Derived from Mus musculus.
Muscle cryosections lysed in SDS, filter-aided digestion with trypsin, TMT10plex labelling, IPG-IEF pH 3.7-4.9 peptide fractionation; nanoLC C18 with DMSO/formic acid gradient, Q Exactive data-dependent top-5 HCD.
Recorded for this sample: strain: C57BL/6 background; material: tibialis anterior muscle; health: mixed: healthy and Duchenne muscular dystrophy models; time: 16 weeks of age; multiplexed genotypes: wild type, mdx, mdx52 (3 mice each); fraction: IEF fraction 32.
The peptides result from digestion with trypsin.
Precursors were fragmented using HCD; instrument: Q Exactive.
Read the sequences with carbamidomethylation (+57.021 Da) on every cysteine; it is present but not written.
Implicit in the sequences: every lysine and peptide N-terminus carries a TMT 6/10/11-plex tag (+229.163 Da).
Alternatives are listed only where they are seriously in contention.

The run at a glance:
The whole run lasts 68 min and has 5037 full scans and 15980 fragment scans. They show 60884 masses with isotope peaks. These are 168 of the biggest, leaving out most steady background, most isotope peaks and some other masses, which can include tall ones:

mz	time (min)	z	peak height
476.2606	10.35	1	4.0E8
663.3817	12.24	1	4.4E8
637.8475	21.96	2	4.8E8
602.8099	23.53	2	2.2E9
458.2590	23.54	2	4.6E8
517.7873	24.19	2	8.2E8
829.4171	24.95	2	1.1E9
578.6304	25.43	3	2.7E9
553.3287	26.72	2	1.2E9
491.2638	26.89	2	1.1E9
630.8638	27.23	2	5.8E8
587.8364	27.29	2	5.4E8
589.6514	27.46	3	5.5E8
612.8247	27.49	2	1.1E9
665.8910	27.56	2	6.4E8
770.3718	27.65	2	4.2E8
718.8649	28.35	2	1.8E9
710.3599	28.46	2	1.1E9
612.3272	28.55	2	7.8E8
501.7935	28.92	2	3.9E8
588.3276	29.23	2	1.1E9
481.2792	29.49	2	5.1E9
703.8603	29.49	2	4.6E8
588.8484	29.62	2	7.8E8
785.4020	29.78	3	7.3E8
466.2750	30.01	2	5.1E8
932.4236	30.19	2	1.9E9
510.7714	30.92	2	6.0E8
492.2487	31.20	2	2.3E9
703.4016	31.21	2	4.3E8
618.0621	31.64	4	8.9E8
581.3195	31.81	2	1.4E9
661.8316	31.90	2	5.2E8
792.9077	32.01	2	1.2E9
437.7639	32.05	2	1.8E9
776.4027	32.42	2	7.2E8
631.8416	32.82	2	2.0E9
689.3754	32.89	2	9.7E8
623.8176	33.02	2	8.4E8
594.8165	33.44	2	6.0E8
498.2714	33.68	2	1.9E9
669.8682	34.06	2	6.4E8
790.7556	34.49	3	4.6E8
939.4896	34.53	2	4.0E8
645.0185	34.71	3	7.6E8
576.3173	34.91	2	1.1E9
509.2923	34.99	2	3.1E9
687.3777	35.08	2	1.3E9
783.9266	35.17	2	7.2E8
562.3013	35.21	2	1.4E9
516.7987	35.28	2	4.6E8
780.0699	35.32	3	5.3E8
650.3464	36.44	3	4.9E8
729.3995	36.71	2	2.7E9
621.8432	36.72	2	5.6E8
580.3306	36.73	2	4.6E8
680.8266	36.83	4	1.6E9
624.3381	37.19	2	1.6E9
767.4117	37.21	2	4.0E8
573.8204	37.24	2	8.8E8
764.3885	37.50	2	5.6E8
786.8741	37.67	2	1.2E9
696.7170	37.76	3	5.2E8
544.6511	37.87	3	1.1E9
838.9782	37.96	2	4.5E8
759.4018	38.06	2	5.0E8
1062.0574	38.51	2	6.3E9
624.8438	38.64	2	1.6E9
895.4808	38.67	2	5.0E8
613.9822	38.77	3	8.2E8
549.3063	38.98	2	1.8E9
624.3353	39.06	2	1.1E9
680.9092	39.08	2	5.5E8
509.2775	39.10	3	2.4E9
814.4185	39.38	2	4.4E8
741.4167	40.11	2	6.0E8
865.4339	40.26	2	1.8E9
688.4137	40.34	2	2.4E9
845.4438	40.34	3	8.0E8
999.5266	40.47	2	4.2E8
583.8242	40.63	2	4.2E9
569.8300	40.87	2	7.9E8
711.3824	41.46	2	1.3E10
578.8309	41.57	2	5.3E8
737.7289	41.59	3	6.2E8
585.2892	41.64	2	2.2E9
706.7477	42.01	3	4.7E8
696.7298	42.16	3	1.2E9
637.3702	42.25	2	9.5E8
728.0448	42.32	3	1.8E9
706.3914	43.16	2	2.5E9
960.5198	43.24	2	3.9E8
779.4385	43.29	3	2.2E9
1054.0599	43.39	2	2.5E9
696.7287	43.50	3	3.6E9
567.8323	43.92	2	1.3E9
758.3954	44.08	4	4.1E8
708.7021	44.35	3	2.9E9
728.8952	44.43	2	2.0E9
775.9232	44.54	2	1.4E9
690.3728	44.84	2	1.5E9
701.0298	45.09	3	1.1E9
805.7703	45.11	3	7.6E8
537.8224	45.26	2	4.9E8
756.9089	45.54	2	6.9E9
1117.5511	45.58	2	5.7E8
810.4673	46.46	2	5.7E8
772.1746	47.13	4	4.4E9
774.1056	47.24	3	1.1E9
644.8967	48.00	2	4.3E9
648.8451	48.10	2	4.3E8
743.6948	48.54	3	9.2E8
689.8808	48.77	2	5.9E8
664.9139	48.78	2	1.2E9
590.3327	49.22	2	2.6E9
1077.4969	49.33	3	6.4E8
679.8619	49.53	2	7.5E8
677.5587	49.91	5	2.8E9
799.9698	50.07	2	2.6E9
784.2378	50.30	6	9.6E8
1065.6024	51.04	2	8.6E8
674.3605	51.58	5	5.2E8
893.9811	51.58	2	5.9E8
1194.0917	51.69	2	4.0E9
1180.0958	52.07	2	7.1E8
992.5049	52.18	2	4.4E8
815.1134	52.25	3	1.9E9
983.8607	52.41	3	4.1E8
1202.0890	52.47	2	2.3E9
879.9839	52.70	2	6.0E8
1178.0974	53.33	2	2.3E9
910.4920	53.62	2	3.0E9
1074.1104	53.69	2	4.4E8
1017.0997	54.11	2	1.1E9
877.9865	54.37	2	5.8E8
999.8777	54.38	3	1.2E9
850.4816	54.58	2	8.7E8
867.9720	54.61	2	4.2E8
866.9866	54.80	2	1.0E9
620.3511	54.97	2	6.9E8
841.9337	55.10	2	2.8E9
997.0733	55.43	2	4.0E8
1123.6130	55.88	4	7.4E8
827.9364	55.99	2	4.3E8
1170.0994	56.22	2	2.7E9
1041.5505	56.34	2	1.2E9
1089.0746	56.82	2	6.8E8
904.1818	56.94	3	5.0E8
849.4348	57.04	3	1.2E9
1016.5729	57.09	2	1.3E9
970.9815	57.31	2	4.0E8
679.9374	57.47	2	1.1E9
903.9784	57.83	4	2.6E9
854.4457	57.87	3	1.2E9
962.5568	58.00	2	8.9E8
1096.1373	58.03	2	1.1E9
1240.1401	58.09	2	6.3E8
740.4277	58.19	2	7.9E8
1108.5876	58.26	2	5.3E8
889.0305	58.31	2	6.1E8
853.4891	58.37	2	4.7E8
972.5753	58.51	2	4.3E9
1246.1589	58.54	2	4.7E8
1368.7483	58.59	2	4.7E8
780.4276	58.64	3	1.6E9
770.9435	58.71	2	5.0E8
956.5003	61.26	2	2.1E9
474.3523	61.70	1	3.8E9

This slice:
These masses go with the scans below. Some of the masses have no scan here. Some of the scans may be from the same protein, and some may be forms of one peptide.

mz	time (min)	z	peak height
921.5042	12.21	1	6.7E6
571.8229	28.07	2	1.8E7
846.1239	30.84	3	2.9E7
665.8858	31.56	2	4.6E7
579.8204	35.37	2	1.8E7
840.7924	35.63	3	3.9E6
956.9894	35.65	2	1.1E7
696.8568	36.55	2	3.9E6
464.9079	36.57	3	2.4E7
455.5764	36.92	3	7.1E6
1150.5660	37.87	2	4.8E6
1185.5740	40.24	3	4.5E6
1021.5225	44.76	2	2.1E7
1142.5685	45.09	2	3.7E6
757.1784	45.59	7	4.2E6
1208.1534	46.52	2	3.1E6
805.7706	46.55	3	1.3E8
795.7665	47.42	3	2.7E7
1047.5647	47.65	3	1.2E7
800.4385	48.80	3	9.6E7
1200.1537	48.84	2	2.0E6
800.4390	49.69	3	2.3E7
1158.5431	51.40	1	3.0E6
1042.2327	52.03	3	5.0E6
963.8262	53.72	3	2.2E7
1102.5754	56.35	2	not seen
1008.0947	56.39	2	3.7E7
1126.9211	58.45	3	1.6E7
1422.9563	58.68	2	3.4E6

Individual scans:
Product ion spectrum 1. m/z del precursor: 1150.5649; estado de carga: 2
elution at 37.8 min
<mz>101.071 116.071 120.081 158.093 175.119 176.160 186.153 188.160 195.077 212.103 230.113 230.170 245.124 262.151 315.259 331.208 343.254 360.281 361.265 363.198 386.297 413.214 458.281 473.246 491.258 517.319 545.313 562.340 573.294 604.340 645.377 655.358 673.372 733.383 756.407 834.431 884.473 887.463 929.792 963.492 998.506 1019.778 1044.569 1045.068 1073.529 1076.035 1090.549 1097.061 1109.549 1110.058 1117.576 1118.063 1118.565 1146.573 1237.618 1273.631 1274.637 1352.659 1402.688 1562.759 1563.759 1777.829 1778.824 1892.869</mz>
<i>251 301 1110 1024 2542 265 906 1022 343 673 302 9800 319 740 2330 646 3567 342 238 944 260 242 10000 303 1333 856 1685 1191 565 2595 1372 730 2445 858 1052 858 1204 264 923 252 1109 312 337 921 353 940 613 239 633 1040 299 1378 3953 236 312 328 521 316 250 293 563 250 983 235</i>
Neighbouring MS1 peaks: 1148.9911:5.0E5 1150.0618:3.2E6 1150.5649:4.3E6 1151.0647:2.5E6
Annotated peaks: 101.07 is imm Q, 120.08 is imm F, 158.09 is y1-NH3, 175.12 is y1, 212.10 is int(QT-H2O), 230.11 is int(QT), 230.17 is cleaved tag, 245.12 is y2-NH3, 262.15 is y2, 315.26 is a1, 343.25 is b1, 363.20 is y3, 458.28 is b2, 473.25 is y4-H2O, 491.26 is y4, 517.32 is a3, 545.31 is b3, 604.34 is y5, 645.38 is a4, 655.36 is b4-H2O, 673.37 is b4, 733.38 is y6, 756.41 is b5-CH4SO, 834.43 is y7, 884.47 is b6-CH4SO, 998.51 is b7-CH4SO, 1073.53 is y9-NH3, 1090.55 is y9, 1118.06 is p-CH4SO^2+, 1118.57 is p-CH4SO^2+ isotope, 1237.62 is y10, 1273.63 is b9-CH4SO, 1274.64 is b9-CH4SO isotope, 1562.76 is y13-CH4SO, 1563.76 is y13-CH4SO isotope, 1892.87 is y16-CH4SO
Sequence: LDSQM[Oxidation]QNFQQTEIQTSR at M+1
Certainty: 98%

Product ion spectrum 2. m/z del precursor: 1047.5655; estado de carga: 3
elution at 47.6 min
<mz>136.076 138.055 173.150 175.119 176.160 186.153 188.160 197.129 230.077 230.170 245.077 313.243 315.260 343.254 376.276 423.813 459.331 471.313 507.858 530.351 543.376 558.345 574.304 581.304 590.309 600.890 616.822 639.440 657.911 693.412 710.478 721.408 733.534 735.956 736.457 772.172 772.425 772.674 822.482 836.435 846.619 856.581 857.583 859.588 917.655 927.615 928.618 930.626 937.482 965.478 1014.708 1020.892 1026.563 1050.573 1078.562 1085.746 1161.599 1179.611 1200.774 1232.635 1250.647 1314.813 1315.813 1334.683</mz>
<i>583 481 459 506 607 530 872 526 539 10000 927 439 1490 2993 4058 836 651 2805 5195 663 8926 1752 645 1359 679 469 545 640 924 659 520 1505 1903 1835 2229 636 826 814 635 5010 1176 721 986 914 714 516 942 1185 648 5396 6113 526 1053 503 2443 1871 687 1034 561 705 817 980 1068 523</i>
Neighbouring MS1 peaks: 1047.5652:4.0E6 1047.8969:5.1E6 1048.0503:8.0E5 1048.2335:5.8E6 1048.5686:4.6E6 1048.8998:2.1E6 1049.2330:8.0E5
Annotated peaks: 136.08 is imm Y, 230.08 is int(ND), 230.17 is cleaved tag, 245.08 is int(DE), 315.26 is a1, 343.25 is b1, 376.28 is y1, 423.81 is y3^2+, 459.33 is y4^2+, 471.31 is b2, 507.86 is y5^2+, 530.35 is a3, 543.38 is y6^2+, 558.35 is b3, 600.89 is y7^2+, 639.44 is int(PALK), 657.91 is y8^2+, 693.41 is a4, 721.41 is b4, 733.53 is y2, 735.96 is y10^2+, 736.46 is y10^2+ isotope, 836.44 is b5, 846.62 is y3, 917.66 is y4, 937.48 is a6, 965.48 is b6, 1014.71 is y5, 1050.57 is a7, 1078.56 is b7, 1085.75 is y6, 1161.60 is b8-H2O, 1179.61 is b8, 1200.77 is y7, 1232.64 is b9-H2O, 1250.65 is b9, 1314.81 is y8, 1315.81 is y8 isotope
Sequence: LQSYDEITAM[Oxidation]TGDGVNDAPALKK
Certainty: 99%

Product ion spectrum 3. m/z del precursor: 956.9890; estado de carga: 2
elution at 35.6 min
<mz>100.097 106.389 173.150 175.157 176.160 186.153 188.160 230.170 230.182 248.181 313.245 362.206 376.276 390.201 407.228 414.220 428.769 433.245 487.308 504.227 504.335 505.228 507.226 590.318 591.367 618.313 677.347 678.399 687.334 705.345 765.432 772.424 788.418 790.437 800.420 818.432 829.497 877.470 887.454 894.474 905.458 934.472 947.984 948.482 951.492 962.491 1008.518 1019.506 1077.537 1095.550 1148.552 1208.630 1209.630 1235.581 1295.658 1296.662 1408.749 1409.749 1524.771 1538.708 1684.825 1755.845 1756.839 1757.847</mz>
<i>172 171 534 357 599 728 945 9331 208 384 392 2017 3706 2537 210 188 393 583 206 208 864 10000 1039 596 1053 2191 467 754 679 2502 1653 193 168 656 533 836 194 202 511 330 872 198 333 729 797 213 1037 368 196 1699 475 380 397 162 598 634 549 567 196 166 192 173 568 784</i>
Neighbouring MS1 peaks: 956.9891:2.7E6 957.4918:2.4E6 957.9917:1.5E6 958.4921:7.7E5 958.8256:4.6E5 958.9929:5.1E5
Annotated peaks: 230.17 is cleaved tag, 362.21 is a1, 376.28 is y1, 390.20 is b1, 487.31 is y2-NH3, 504.34 is y2, 505.23 is b2, 590.32 is a3, 591.37 is y3, 618.31 is b3, 677.35 is a4, 678.40 is y4, 687.33 is b4-H2O, 705.35 is b4, 765.43 is y5, 790.44 is a5, 800.42 is b5-H2O, 818.43 is b5, 877.47 is a6, 887.45 is b6-H2O, 894.47 is y6, 905.46 is b6, 934.47 is y7-NH3, 947.98 is p-H2O^2+, 948.48 is p-NH3^2+, 951.49 is y7, 962.49 is b7, 1008.52 is y8, 1019.51 is b8, 1077.54 is y9-H2O, 1095.55 is y9, 1148.55 is b9, 1208.63 is y10, 1209.63 is y10 isotope, 1235.58 is b10, 1295.66 is y11, 1296.66 is y11 isotope, 1408.75 is y12, 1409.75 is y12 isotope
Sequence: CDLSLSGGESSSQK
Certainty: 99%

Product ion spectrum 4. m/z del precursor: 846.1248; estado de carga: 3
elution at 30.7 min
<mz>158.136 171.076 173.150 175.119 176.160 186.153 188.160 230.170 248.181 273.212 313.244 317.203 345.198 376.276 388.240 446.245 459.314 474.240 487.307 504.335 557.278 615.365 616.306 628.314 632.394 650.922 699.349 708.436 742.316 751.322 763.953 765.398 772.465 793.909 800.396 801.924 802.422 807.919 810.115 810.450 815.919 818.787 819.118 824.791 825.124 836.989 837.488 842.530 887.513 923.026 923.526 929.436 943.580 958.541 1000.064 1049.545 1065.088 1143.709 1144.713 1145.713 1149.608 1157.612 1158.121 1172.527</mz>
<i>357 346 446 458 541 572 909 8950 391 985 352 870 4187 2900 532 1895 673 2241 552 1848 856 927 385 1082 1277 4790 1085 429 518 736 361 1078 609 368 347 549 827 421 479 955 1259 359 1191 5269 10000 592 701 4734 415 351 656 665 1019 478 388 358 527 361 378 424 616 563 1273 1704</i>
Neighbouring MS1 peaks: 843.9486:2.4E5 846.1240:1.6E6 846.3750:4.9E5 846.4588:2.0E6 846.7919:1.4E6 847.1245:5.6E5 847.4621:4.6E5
Annotated peaks: 230.17 is cleaved tag, 317.20 is a1, 345.20 is b1, 376.28 is y1, 446.25 is a2, 474.24 is b2, 487.31 is y2-NH3, 504.34 is y2, 557.28 is b3-CH4SO, 615.37 is y3-NH3, 628.31 is b4-CH4SO, 632.39 is y3, 650.92 is y7^2+, 699.35 is b5-CH4SO, 708.44 is y8^2+, 763.95 is y9-NH3^2+, 772.47 is y9^2+, 800.40 is b6-CH4SO, 824.79 is p-CH4SO^3+, 825.12 is p-CH4SO^3+ isotope, 836.99 is y10^2+, 837.49 is y10^2+ isotope, 842.53 is y5, 887.51 is y11^2+, 923.03 is y12^2+, 923.53 is y12^2+ isotope, 943.58 is y6, 958.54 is y13^2+, 1172.53 is b9-CH4SO
Sequence: DQ[Deamidated]M[Oxidation]AATEQDKTPLQQK
Certainty: 99%

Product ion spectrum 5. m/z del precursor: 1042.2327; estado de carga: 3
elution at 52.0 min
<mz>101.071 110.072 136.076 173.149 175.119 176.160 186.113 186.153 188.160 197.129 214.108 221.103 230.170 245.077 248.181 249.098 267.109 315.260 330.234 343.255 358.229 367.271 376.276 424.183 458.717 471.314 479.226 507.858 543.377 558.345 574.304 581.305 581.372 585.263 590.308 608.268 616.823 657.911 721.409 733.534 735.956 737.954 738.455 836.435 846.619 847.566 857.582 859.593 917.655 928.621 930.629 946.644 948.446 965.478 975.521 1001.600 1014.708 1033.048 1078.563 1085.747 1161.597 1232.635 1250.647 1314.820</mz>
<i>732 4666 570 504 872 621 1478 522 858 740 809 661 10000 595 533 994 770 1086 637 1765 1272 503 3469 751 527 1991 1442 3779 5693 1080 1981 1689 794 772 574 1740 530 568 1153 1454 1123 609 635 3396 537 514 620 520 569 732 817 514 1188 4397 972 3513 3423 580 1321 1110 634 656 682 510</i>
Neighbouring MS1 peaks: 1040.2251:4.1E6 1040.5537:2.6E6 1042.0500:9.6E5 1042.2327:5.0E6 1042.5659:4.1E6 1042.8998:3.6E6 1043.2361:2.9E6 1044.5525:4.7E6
Relative to scan 2, the neutral mass is about 16.00 Da lighter. Shared peaks include that scan's y4, y5, y5^2+, y6, y6^2+, y8, y8^2+ and y10^2+.
Annotated peaks: 101.07 is imm Q, 136.08 is imm Y, 230.17 is cleaved tag, 245.08 is int(DE), 315.26 is a1, 343.26 is b1, 367.27 is y2^2+, 376.28 is y1, 471.31 is b2, 507.86 is y5^2+, 543.38 is y6^2+, 558.35 is b3, 657.91 is y8^2+, 721.41 is b4, 733.53 is y2, 735.96 is y10^2+, 836.44 is b5, 846.62 is y3, 917.66 is y4, 948.45 is b6-NH3, 965.48 is b6, 1014.71 is y5, 1078.56 is b7, 1085.75 is y6, 1161.60 is b8-H2O, 1232.64 is b9-H2O, 1250.65 is b9, 1314.82 is y8
Sequence: LQSYDEITAMTGDGVNDAPALKK
Certainty: 99%

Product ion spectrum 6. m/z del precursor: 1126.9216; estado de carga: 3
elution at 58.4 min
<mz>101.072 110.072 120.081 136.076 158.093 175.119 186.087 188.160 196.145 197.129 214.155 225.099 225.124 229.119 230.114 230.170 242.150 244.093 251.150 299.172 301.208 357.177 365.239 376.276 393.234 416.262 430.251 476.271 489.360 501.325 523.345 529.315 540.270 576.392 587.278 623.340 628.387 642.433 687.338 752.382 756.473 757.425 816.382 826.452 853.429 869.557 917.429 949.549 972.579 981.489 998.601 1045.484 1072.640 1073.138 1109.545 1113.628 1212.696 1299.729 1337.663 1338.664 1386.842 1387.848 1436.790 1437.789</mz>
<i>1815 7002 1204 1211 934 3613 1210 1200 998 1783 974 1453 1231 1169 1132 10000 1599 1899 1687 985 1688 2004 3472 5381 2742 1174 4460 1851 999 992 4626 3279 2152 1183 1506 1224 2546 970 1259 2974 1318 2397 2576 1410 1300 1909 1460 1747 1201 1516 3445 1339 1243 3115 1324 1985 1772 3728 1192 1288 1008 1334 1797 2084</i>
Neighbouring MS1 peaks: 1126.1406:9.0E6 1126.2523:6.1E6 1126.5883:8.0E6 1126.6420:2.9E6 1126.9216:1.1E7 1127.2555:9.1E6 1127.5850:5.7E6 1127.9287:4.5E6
Annotated peaks: 101.07 is imm Q, 110.07 is imm H, 120.08 is imm F, 136.08 is imm Y, 158.09 is y1-NH3, 175.12 is y1, 230.17 is cleaved tag, 299.17 is int(QLG), 357.18 is int(QLD), 365.24 is a1, 393.23 is b1, 416.26 is y3, 476.27 is b2-CH4SO, 540.27 is b2, 623.34 is b3-CH4SO, 642.43 is y5, 687.34 is b3, 752.38 is b4-CH4SO, 756.47 is y6, 816.38 is b4, 853.43 is b5-CH4SO, 869.56 is y7, 917.43 is b5, 981.49 is b6-CH4SO, 998.60 is y8, 1045.48 is b6, 1109.55 is b7-CH4SO, 1113.63 is y9, 1212.70 is y10, 1299.73 is y11, 1337.66 is b9-CH4SO, 1338.66 is b9-CH4SO isotope, 1436.79 is y12, 1437.79 is y12 isotope
Sequence: YM[Oxidation]FETQQLDQLGQLHSVDELNLLQLR at M+2
Certainty: 98%

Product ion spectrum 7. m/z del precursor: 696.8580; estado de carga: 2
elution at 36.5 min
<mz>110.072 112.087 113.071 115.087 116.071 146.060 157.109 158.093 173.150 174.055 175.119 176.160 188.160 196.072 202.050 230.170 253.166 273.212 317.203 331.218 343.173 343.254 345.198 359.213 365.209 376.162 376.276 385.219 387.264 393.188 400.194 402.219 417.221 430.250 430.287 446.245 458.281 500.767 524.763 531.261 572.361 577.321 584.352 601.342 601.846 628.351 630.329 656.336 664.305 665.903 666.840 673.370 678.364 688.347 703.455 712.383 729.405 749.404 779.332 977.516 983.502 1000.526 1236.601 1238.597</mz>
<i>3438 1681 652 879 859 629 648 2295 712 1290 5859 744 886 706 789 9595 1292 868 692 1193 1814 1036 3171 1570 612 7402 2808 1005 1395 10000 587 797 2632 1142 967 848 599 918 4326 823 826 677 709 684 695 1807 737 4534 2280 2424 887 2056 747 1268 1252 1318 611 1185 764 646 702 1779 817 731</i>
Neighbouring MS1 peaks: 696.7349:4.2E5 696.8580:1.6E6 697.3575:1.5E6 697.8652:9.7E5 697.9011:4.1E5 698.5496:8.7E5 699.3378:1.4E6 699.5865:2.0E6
Annotated peaks: 112.09 is imm R-NH3, 157.11 is y1-H2O, 158.09 is y1-NH3, 175.12 is y1, 230.17 is cleaved tag, 317.20 is a1, 345.20 is b1, 365.21 is b4^2+, 376.16 is y2-NH3, 385.22 is int(LRD), 393.19 is y2, 430.29 is a2, 458.28 is b2, 500.77 is b7^2+, 524.76 is y8^2+, 664.31 is y5, 688.35 is p-NH3^2+, 712.38 is b4-NH3, 729.41 is b4, 779.33 is y6, 983.50 is b7-NH3, 1000.53 is b7
Sequence: DLRDVGDW[Dioxidation]R
Certainty: 90%

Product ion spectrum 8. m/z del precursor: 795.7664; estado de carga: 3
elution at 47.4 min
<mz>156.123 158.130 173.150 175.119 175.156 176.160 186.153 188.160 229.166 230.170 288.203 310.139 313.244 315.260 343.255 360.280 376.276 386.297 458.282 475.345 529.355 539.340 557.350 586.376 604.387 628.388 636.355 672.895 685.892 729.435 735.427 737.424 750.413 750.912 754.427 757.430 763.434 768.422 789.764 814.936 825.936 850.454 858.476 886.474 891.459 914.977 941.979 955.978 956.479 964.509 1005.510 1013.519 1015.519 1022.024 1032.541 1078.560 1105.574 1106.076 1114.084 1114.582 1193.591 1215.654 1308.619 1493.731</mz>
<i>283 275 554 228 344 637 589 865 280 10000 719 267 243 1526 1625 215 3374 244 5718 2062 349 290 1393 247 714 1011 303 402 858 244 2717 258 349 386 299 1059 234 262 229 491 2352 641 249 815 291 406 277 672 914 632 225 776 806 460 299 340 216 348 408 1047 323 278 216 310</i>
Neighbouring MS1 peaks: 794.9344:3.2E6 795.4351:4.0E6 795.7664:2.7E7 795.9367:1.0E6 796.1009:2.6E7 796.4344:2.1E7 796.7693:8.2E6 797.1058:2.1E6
Annotated peaks: 230.17 is cleaved tag, 315.26 is a1, 343.26 is b1, 376.28 is y1, 458.28 is b2, 475.35 is y2, 529.36 is a3, 539.34 is b3-H2O, 557.35 is b3, 586.38 is y3-H2O, 604.39 is y3, 628.39 is b4, 636.36 is int(KYD), 685.89 is y7^2+, 729.44 is a5, 735.43 is y4, 750.41 is y8^2+, 750.91 is y8^2+ isotope, 757.43 is b5, 768.42 is b9^2+, 789.76 is p-H2O^3+, 814.94 is y9^2+, 825.94 is b10^2+, 850.45 is y5, 858.48 is a6, 886.47 is b6, 891.46 is b11^2+, 914.98 is y11^2+, 955.98 is b12^2+, 956.48 is b12^2+ isotope, 964.51 is y12^2+, 1005.51 is b13^2+, 1013.52 is y6, 1015.52 is b7, 1022.02 is y13^2+
Sequence: IDVAEEEKYDMEVK
Certainty: 99%

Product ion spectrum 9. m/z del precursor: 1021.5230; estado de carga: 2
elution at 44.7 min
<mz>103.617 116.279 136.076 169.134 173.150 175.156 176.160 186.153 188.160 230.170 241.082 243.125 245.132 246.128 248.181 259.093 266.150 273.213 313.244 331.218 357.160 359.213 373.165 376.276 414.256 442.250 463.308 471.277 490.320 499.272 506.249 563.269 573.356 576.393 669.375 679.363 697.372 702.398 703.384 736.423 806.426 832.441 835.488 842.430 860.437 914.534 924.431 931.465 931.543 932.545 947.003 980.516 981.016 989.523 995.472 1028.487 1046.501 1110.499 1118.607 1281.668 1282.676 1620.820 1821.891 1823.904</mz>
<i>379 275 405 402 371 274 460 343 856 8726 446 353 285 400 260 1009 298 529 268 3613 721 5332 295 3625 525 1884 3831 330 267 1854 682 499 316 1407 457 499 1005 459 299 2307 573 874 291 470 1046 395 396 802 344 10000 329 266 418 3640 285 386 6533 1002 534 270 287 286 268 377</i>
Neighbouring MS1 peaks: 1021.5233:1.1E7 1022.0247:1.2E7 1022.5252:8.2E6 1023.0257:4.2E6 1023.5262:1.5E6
Annotated peaks: 136.08 is imm Y, 230.17 is cleaved tag, 331.22 is a1, 357.16 is int(PVC), 359.21 is b1, 376.28 is y1, 442.25 is b2-CH4SO, 463.31 is y2, 499.27 is b3-CH4SO, 506.25 is b2, 563.27 is b3, 576.39 is y3, 697.37 is b5-CH4SO, 736.42 is y4, 835.49 is y5, 860.44 is b6-CH4SO, 914.53 is y6-H2O, 924.43 is b6, 932.55 is y6, 989.52 is p-CH4SO^2+, 995.47 is b7, 1046.50 is b8-CH4SO, 1110.50 is b8, 1118.61 is y8, 1281.67 is y9, 1282.68 is y9 isotope
Sequence: EM[Oxidation]GPTYADPVCLSK
Certainty: 99%

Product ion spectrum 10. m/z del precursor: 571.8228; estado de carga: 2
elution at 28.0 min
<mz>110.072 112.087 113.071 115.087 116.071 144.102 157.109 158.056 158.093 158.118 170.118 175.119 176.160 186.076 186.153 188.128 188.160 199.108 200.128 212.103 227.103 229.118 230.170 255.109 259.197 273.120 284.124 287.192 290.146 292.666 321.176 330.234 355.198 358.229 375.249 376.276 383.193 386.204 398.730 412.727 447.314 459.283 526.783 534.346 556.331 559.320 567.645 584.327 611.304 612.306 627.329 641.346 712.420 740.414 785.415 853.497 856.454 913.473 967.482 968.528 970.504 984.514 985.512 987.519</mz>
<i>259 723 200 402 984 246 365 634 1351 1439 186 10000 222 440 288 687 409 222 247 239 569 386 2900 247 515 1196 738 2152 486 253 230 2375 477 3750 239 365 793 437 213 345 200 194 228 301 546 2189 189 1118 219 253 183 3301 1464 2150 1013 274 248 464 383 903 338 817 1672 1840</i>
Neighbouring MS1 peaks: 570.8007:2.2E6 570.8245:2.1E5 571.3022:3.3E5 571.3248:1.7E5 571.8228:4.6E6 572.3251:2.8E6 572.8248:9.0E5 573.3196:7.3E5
Annotated peaks: 112.09 is imm R-NH3, 157.11 is y1-H2O, 158.09 is y1-NH3, 175.12 is y1, 199.11 is int(PE-CO), 227.10 is int(PE), 229.12 is int(ID), 230.17 is cleaved tag, 259.20 is a1, 273.12 is y2-NH3, 284.12 is int(PEG), 287.19 is b1, 290.15 is y2, 330.23 is a2, 358.23 is b2, 383.19 is int(PEGV), 386.20 is y3-NH3, 556.33 is a4, 559.32 is y5, 584.33 is b4, 611.30 is int(PEGVID), 641.35 is b5, 712.42 is a6, 740.41 is b6, 785.42 is y7, 853.50 is b7, 856.45 is y8, 968.53 is b8
Sequence: GAPEGVIDR
Certainty: 99%

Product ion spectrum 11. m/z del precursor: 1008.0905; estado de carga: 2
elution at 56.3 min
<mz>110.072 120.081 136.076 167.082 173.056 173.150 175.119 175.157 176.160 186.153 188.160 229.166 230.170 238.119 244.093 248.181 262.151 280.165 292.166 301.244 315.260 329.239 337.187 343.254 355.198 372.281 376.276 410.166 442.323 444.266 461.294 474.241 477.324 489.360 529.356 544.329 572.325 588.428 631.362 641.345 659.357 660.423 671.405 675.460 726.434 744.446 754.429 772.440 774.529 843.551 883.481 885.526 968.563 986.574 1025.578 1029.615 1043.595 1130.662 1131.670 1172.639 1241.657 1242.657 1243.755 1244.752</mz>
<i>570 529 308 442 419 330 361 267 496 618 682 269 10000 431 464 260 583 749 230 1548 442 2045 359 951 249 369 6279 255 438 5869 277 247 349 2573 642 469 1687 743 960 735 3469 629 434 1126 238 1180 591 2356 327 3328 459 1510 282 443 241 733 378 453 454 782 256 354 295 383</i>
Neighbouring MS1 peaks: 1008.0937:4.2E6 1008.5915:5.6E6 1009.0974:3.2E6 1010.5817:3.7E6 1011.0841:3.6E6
Annotated peaks: 230.17 is cleaved tag, 244.09 is int(DQ), 301.24 is a1, 329.24 is b1, 355.20 is int(S[Dehydrated]VSV), 376.28 is y1, 444.27 is b2, 489.36 is y2, 544.33 is a3, 572.33 is b3, 588.43 is y3, 631.36 is a4, 641.35 is b4-H2O, 659.36 is b4, 675.46 is y4, 744.45 is a5, 754.43 is b5-H2O, 772.44 is b5, 774.53 is y5, 843.55 is y6, 885.53 is b6, 968.56 is b7-H2O, 986.57 is b7, 1025.58 is b8-H2O, 1029.62 is y8, 1043.60 is b8, 1130.66 is y9, 1131.67 is y9 isotope, 1172.64 is b9, 1241.66 is b10, 1242.66 is b10 isotope, 1243.76 is y10, 1244.75 is y10 isotope
Sequence: VDQSILTGES[Dehydrated]VSVIK
Certainty: 90%

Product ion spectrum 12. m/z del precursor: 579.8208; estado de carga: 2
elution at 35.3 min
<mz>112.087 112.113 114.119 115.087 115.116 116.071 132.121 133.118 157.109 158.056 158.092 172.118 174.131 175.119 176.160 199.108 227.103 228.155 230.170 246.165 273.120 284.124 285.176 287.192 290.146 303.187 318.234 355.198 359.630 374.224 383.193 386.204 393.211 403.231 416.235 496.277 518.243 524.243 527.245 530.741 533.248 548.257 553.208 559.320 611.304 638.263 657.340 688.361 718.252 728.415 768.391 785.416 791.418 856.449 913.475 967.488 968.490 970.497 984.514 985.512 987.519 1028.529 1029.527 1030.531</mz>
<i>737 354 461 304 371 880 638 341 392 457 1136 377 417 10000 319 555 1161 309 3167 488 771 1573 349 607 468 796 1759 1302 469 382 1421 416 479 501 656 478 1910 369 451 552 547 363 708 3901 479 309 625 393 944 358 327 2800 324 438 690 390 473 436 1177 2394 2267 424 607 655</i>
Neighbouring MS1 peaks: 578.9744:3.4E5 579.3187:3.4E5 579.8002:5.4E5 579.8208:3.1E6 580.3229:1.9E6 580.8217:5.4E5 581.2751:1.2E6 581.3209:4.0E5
Annotated peaks: no ion series assigned
Sequence: no reliable match

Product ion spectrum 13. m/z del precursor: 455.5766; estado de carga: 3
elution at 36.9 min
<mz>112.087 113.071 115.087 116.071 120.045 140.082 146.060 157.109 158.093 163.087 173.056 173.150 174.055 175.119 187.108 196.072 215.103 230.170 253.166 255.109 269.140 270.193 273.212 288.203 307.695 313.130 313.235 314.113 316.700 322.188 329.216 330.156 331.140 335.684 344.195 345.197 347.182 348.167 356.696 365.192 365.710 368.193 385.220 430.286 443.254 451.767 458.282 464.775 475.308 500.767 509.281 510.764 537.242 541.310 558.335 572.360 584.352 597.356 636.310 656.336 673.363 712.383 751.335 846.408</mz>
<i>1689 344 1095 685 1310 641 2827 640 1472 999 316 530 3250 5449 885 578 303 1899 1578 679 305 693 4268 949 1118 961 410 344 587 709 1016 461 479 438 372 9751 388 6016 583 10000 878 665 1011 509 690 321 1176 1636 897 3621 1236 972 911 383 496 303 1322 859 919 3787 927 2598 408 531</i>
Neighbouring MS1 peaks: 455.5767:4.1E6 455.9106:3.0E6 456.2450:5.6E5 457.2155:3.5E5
Compared with scan 7, the neutral mass is about 27.99 Da lighter. Shared peaks include that scan's b1, b2, b7^2+ and y1. Shifted by that mass, divided by the ion's charge: that scan's y2 to 365.19, y5 to 636.31, y6 to 751.34, y8^2+ to 510.76.
Annotated peaks: 112.09 is imm R-NH3, 157.11 is y1-H2O, 158.09 is y1-NH3, 173.06 is int(GD), 175.12 is y1, 187.11 is int(DV-CO), 215.10 is int(DV), 230.17 is cleaved tag, 270.19 is int(LR), 307.70 is b3^2+, 345.20 is b1, 347.18 is y2-H2O, 348.17 is y2-NH3, 356.70 is b4-NH3^2+, 365.19 is y2, 385.22 is int(LRD), 430.29 is a2, 443.25 is b6^2+, 458.28 is b2, 500.77 is b7^2+, 510.76 is y8^2+, 537.24 is y4, 597.36 is b3-NH3, 636.31 is y5, 712.38 is b4-NH3, 751.34 is y6
Sequence: DLRDVGDW[Trp->Kynurenin]R
Certainty: 90%

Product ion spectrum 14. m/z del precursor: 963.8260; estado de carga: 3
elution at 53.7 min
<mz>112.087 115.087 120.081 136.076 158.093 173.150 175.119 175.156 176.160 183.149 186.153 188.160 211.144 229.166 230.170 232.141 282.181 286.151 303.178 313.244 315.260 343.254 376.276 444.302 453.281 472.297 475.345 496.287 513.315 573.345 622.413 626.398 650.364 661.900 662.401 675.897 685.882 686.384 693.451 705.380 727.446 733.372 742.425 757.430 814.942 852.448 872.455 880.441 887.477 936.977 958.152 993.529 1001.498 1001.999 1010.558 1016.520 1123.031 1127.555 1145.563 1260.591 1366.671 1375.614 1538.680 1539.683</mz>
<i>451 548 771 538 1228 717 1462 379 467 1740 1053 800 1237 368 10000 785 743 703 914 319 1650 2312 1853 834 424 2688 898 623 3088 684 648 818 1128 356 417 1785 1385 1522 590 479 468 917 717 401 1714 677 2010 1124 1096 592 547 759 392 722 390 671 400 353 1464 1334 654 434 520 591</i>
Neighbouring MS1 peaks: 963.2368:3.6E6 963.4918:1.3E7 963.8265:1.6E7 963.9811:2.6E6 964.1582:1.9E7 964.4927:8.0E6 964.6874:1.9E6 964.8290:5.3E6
Annotated peaks: 112.09 is imm R-NH3, 120.08 is imm F, 136.08 is imm Y, 158.09 is y1-NH3, 175.12 is y1, 183.15 is int(LP-CO), 211.14 is int(LP), 230.17 is cleaved tag, 232.14 is y2, 282.18 is int(PIA), 286.15 is y3-NH3, 303.18 is y3, 315.26 is a1, 343.25 is b1, 444.30 is a2, 472.30 is b2, 496.29 is y5-NH3, 513.32 is y5, 573.35 is b3, 626.40 is y6, 675.90 is b7^2+, 705.38 is a4, 727.45 is y7, 733.37 is b4, 757.43 is b8^2+, 814.94 is b9^2+, 852.45 is a5, 872.46 is b10^2+, 880.44 is b5, 887.48 is y8, 936.98 is b11^2+, 993.53 is b6, 1001.50 is b12^2+, 1002.00 is b12^2+ isotope, 1016.52 is y9, 1123.03 is b14-H2O^2+, 1127.56 is y10-H2O, 1145.56 is y10, 1260.59 is y11, 1375.61 is y12, 1538.68 is y13, 1539.68 is y13 isotope
Sequence: LETCFLKYDDEECTLPIAGR at M+1
Certainty: 99%

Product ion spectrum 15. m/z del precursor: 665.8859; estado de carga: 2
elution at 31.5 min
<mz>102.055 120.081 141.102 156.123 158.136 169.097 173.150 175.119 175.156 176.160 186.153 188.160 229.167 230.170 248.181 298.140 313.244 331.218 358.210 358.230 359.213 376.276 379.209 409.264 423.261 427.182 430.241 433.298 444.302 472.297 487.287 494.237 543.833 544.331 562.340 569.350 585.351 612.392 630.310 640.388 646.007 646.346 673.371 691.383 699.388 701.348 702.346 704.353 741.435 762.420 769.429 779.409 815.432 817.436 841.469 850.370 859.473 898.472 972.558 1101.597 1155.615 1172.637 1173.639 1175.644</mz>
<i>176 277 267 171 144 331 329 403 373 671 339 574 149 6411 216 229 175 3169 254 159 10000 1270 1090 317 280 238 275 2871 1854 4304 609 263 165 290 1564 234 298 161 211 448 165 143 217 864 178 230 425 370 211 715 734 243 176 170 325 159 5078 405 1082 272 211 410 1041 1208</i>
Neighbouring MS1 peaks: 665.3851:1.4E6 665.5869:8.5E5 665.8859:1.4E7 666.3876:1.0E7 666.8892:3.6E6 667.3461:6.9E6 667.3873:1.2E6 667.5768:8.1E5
Annotated peaks: 102.06 is imm E, 141.10 is int(PA-CO), 169.10 is int(PA), 230.17 is cleaved tag, 298.14 is int(PAE), 331.22 is a1, 359.21 is b1, 376.28 is y1, 427.18 is int(PAEE), 430.24 is y6^2+, 433.30 is y2, 444.30 is a2, 472.30 is b2, 544.33 is y3-H2O, 562.34 is y3, 569.35 is b3, 612.39 is a4, 640.39 is b4, 673.37 is y4-H2O, 691.38 is y4, 741.44 is a5, 762.42 is y5, 769.43 is b5, 841.47 is y6-H2O, 859.47 is y6, 898.47 is b6, 972.56 is y7
Sequence: ELPAEEGK
Certainty: 99%

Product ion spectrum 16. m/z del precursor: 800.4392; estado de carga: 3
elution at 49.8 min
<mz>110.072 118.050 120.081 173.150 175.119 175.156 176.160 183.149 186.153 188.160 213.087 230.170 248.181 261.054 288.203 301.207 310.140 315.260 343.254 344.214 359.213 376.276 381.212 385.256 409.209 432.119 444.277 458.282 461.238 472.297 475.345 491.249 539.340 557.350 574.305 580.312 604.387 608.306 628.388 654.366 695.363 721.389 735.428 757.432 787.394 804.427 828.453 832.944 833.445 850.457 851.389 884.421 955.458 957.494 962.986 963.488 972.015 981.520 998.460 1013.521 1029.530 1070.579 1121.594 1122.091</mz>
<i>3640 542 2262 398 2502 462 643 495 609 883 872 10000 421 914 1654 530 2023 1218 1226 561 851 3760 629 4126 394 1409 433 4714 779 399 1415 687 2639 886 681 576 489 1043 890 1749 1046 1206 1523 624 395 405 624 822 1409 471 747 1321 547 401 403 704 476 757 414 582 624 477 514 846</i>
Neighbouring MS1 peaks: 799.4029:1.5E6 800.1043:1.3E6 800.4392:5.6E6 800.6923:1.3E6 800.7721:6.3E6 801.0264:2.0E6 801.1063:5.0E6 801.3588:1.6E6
Annotated peaks: 230.17 is cleaved tag, 315.26 is a1, 343.25 is b1, 359.21 is y4-H2O^2+, 376.28 is y1, 458.28 is b2, 475.35 is y2, 539.34 is b3-H2O, 557.35 is b3, 604.39 is y3, 628.39 is b4, 735.43 is y4, 757.43 is b5, 832.94 is b10^2+, 833.45 is b10^2+ isotope, 850.46 is y5, 962.99 is b12^2+, 963.49 is b12^2+ isotope, 1013.52 is y6, 1029.53 is b7
Sequence: IDVAEEE[Methyl]KYDMEVK
Certainty: 45%
Not ruled out: IDVAEE[Methyl]EKYDMEVK (45%)
Too few site-determining ions to place the modification firmly.

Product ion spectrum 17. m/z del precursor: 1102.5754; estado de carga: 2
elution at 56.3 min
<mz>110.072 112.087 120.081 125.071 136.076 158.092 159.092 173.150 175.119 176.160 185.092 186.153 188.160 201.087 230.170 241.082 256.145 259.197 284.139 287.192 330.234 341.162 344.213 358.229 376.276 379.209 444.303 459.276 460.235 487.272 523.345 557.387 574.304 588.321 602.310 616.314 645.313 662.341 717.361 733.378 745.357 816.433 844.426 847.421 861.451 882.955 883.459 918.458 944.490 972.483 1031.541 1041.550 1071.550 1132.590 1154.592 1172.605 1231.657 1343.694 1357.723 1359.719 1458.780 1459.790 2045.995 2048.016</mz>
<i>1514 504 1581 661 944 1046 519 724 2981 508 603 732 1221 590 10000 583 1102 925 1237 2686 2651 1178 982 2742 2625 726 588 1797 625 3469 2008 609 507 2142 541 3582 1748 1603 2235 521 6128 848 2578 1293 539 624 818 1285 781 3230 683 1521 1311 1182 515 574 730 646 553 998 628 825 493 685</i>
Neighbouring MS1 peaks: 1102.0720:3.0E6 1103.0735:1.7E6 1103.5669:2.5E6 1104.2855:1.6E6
Annotated peaks: 112.09 is imm R-NH3, 120.08 is imm F, 158.09 is y1-NH3, 159.09 is imm W, 175.12 is y1, 201.09 is int(AE), 230.17 is cleaved tag, 256.15 is int(PW-CO), 259.20 is a1, 284.14 is int(PW), 287.19 is b1, 330.23 is a2, 341.16 is int(PWG), 358.23 is b2, 379.21 is y3, 459.28 is a3, 487.27 is b3, 588.32 is a4, 616.31 is b4, 645.31 is y5-NH3, 662.34 is y5, 717.36 is a5, 733.38 is y6, 745.36 is b5, 816.43 is a6, 844.43 is b6, 847.42 is y8, 918.46 is y9, 944.49 is a7, 972.48 is b7, 1031.54 is y10, 1071.55 is b8, 1132.59 is y11, 1154.59 is b9-H2O, 1172.61 is b9, 1231.66 is y12, 1359.72 is y13, 1458.78 is y14, 1459.79 is y14 isotope
Sequence: GAEEEVQVTLAGGAPWGFR at M+1
Certainty: 99%

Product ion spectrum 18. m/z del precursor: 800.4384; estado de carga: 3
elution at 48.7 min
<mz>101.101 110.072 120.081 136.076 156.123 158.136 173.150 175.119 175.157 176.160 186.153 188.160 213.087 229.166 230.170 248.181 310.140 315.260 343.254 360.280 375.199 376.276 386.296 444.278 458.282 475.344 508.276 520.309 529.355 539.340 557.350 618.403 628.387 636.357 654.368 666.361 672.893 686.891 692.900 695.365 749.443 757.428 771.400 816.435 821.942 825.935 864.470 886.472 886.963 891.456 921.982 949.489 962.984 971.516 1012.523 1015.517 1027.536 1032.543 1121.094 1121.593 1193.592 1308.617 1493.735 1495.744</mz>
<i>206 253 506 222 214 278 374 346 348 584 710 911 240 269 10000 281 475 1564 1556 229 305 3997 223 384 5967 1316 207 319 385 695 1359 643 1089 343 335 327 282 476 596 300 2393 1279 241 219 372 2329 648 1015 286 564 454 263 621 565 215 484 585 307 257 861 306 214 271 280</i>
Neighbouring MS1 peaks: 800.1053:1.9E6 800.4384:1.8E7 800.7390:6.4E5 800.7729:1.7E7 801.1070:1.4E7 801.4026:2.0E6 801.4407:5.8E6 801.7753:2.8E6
Against scan 8, this peptide measures about 14.02 Da heavier. Shared peaks include scan 8's b4, b5, b6, b7, b10^2+, b11^2+, y1 and y2. Shifted by that mass, divided by the ion's charge: scan 8's b12^2+ to 962.98, b13^2+ to 1012.52, y3 to 618.40, y4 to 749.44, y5 to 864.47.
Annotated peaks: 136.08 is imm Y, 230.17 is cleaved tag, 315.26 is a1, 343.25 is b1, 376.28 is y1, 458.28 is b2, 475.34 is y2, 529.36 is a3, 539.34 is b3-H2O, 557.35 is b3, 618.40 is y3, 628.39 is b4, 636.36 is int(KYD), 686.89 is b8^2+, 692.90 is y7^2+, 749.44 is y4, 757.43 is b5, 821.94 is y9^2+, 825.94 is b10^2+, 864.47 is y5, 886.47 is b6, 891.46 is b11^2+, 921.98 is y11^2+, 962.98 is b12^2+, 971.52 is y12^2+, 1012.52 is b13^2+, 1015.52 is b7, 1027.54 is y6
Sequence: IDVAEEEKYDME[Methyl]VK
Certainty: 90%

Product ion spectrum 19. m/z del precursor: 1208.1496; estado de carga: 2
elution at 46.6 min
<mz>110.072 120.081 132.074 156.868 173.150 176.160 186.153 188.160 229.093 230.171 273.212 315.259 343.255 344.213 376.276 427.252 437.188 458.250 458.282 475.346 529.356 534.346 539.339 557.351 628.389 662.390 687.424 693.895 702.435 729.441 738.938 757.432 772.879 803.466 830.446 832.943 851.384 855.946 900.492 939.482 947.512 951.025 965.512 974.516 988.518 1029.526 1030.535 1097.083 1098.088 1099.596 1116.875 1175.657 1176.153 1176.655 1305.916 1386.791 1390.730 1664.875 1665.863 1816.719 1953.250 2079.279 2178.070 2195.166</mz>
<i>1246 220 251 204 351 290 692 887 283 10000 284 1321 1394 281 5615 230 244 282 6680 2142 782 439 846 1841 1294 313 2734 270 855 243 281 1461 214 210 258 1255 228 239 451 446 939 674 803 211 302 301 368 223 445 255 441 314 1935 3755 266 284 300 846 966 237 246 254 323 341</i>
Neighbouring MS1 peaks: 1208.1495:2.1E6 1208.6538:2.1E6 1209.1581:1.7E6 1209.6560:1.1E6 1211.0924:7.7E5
Compared with scan 18, the neutral mass is about 15.99 Da heavier. The peaks in common include scan 18's b1, b2, b3, b4, b5, y1 and y2.
Annotated peaks: 230.17 is cleaved tag, 315.26 is a1, 343.26 is b1, 376.28 is y1, 458.28 is b2, 475.35 is y2, 529.36 is a3, 539.34 is b3-H2O, 557.35 is b3, 628.39 is b4, 687.42 is y4-CH4SO, 693.90 is b8^2+, 757.43 is b5, 832.94 is b10^2+, 900.49 is b6, 965.51 is y6-CH4SO, 1029.53 is b7, 1030.54 is b7 isotope, 1176.15 is p-CH4SO^2+, 1176.66 is p-CH4SO^2+ isotope, 1386.79 is b8, 1664.88 is b10
Sequence: IDVAEE[Methyl]EKYDM[Oxidation]EVK
Certainty: 85%

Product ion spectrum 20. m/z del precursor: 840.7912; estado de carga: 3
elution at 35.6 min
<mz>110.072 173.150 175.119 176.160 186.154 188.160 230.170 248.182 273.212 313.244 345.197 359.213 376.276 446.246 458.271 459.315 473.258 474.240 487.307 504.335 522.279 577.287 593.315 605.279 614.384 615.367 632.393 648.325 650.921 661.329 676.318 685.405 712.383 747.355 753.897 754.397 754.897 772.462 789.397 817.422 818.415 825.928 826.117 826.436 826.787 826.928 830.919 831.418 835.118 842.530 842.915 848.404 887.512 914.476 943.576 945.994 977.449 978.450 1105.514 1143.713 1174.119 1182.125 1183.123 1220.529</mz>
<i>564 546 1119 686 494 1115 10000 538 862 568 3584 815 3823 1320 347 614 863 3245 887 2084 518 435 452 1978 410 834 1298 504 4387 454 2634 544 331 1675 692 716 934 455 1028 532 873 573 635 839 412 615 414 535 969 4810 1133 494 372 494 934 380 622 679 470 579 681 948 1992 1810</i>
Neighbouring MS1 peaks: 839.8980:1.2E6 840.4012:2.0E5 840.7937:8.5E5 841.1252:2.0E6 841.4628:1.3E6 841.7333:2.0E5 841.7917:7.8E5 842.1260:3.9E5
Relative to scan 4, this peptide measures about 16.00 Da lighter. Recurring here: that scan's y1, y2, y3, y5, y6, y7^2+, y9^2+ and y11^2+.
Annotated peaks: 230.17 is cleaved tag, 345.20 is b1, 376.28 is y1, 446.25 is a2, 459.32 is int(KT), 474.24 is b2, 487.31 is y2-NH3, 504.34 is y2, 577.29 is a3, 605.28 is b3, 614.38 is y3-H2O, 615.37 is y3-NH3, 632.39 is y3, 648.33 is a4, 650.92 is y7^2+, 676.32 is b4, 747.36 is b5, 772.46 is y9^2+, 789.40 is b10^2+, 830.92 is b11-H2O^2+, 831.42 is b11-H2O^2+ isotope, 835.12 is p-NH3^3+, 842.53 is y5, 848.40 is b6, 887.51 is y11^2+, 943.58 is y6, 977.45 is b7, 978.45 is b7 isotope, 1220.53 is b9
Sequence: DQ[Deamidated]MAATEQDKTPLQQK
Certainty: 99%

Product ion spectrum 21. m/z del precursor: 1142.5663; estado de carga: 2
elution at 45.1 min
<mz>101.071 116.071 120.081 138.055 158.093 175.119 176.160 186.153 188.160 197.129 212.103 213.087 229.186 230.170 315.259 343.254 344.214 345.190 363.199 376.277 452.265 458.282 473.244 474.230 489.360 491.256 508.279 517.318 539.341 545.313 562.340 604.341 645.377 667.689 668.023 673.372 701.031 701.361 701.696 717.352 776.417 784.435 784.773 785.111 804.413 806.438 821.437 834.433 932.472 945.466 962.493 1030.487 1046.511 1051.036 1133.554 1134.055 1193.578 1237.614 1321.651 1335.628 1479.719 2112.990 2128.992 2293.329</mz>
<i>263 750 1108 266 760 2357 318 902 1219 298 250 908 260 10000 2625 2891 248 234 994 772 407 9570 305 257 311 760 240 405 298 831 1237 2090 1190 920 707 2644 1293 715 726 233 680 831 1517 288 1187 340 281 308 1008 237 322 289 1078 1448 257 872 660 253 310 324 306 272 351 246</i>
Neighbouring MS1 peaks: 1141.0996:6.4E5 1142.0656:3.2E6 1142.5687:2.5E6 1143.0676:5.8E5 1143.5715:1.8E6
Annotated peaks: 101.07 is imm Q, 120.08 is imm F, 158.09 is y1-NH3, 175.12 is y1, 230.17 is cleaved tag, 315.26 is a1, 343.25 is b1, 345.19 is y3-H2O, 363.20 is y3, 458.28 is b2, 473.24 is y4-H2O, 474.23 is y4-NH3, 491.26 is y4, 517.32 is a3, 545.31 is b3, 604.34 is y5, 645.38 is a4, 673.37 is b4, 776.42 is a5, 804.41 is b5, 834.43 is y7, 932.47 is b6, 945.47 is y8-NH3, 962.49 is y8, 1046.51 is b7, 1133.55 is p-NH3^2+, 1134.06 is p-NH3^2+ isotope, 1193.58 is b8, 1237.61 is y10, 1321.65 is b9, 1479.72 is y12
Sequence: LDSQMQNFQQTEIQTSR at M+1
Certainty: 99%

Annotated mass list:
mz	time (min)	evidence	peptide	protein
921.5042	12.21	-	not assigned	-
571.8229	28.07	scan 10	GAPEGVIDR	Atp2a1 (or a close relative)
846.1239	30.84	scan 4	DQ[Deamidated]M[Oxidation]AATEQDKTPLQQK	Atp2a1
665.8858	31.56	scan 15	ELPAEEGK	Atp2a1 (or a close relative)
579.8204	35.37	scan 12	not assigned	-
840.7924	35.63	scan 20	DQ[Deamidated]MAATEQDKTPLQQK	Atp2a1
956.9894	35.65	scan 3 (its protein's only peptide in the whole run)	CDLSLSGGESSSQK	Armt1 (rests on one peptide)
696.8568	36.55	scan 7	DLRDVGDW[Dioxidation]R	Tnni2
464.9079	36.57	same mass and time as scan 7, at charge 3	DLRDVGDW[Dioxidation]R	Tnni2
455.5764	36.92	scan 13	DLRDVGDW[Trp->Kynurenin]R	Tnni2
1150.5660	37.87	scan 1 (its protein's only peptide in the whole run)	LDSQM[Oxidation]QNFQQTEIQTSR at M+1	Xirp2 (rests on one peptide)
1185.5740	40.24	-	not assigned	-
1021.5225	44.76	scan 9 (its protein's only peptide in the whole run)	EM[Oxidation]GPTYADPVCLSK	Cp (rests on one peptide)
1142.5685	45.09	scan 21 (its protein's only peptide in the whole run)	LDSQMQNFQQTEIQTSR at M+1	Xirp2 (rests on one peptide)
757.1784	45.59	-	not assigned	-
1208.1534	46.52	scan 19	IDVAEE[Methyl]EKYDM[Oxidation]EVK	Tnni2
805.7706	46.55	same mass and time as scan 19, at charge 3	IDVAEE[Methyl]EKYDM[Oxidation]EVK	Tnni2
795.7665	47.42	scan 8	IDVAEEEKYDMEVK	Tnni2
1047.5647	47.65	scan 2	LQSYDEITAM[Oxidation]TGDGVNDAPALKK	Atp2a1
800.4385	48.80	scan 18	IDVAEEEKYDME[Methyl]VK	Tnni2
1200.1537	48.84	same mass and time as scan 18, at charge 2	IDVAEEEKYDME[Methyl]VK	Tnni2
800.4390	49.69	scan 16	IDVAEEE[Methyl]KYDMEVK (site uncertain)	Tnni2
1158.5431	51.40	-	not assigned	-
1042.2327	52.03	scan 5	LQSYDEITAMTGDGVNDAPALKK	Atp2a1
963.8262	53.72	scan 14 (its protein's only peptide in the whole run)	LETCFLKYDDEECTLPIAGR at M+1	Fbn1 (rests on one peptide)
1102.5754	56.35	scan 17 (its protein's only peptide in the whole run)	GAEEEVQVTLAGGAPWGFR at M+1	Synpo2l (rests on one peptide)
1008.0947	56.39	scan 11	VDQSILTGES[Dehydrated]VSVIK	Atp2a1 (or a close relative)
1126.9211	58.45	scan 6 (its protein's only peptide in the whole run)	YM[Oxidation]FETQQLDQLGQLHSVDELNLLQLR at M+2	Xirp2 (rests on one peptide)
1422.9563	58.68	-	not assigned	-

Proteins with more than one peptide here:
- Scans 1, 6 and 21: 2 peptides of Xin actin-binding repeat-containing protein 2 (Xirp2, Q4U4S6). These scans cover residues 465-490 and 2602-2618 of its 3784 residues.
- Scans 2, 4, 5, 10, 11, 15 and 20: 5 peptides of Sarcoplasmic/endoplasmic reticulum calcium ATPase 1 (Atp2a1, Q8R429). These scans cover residues 40-47, 175-189, 237-252, 516-524 and 691-713 of its 994 residues. 3 of the peptides could also come from a close relative.
- Scans 7, 8, 13, 16, 18 and 19: 2 peptides of Troponin I, fast skeletal muscle (Tnni2, P13412). These scans cover residues 72-85 and 154-162 of its 182 residues.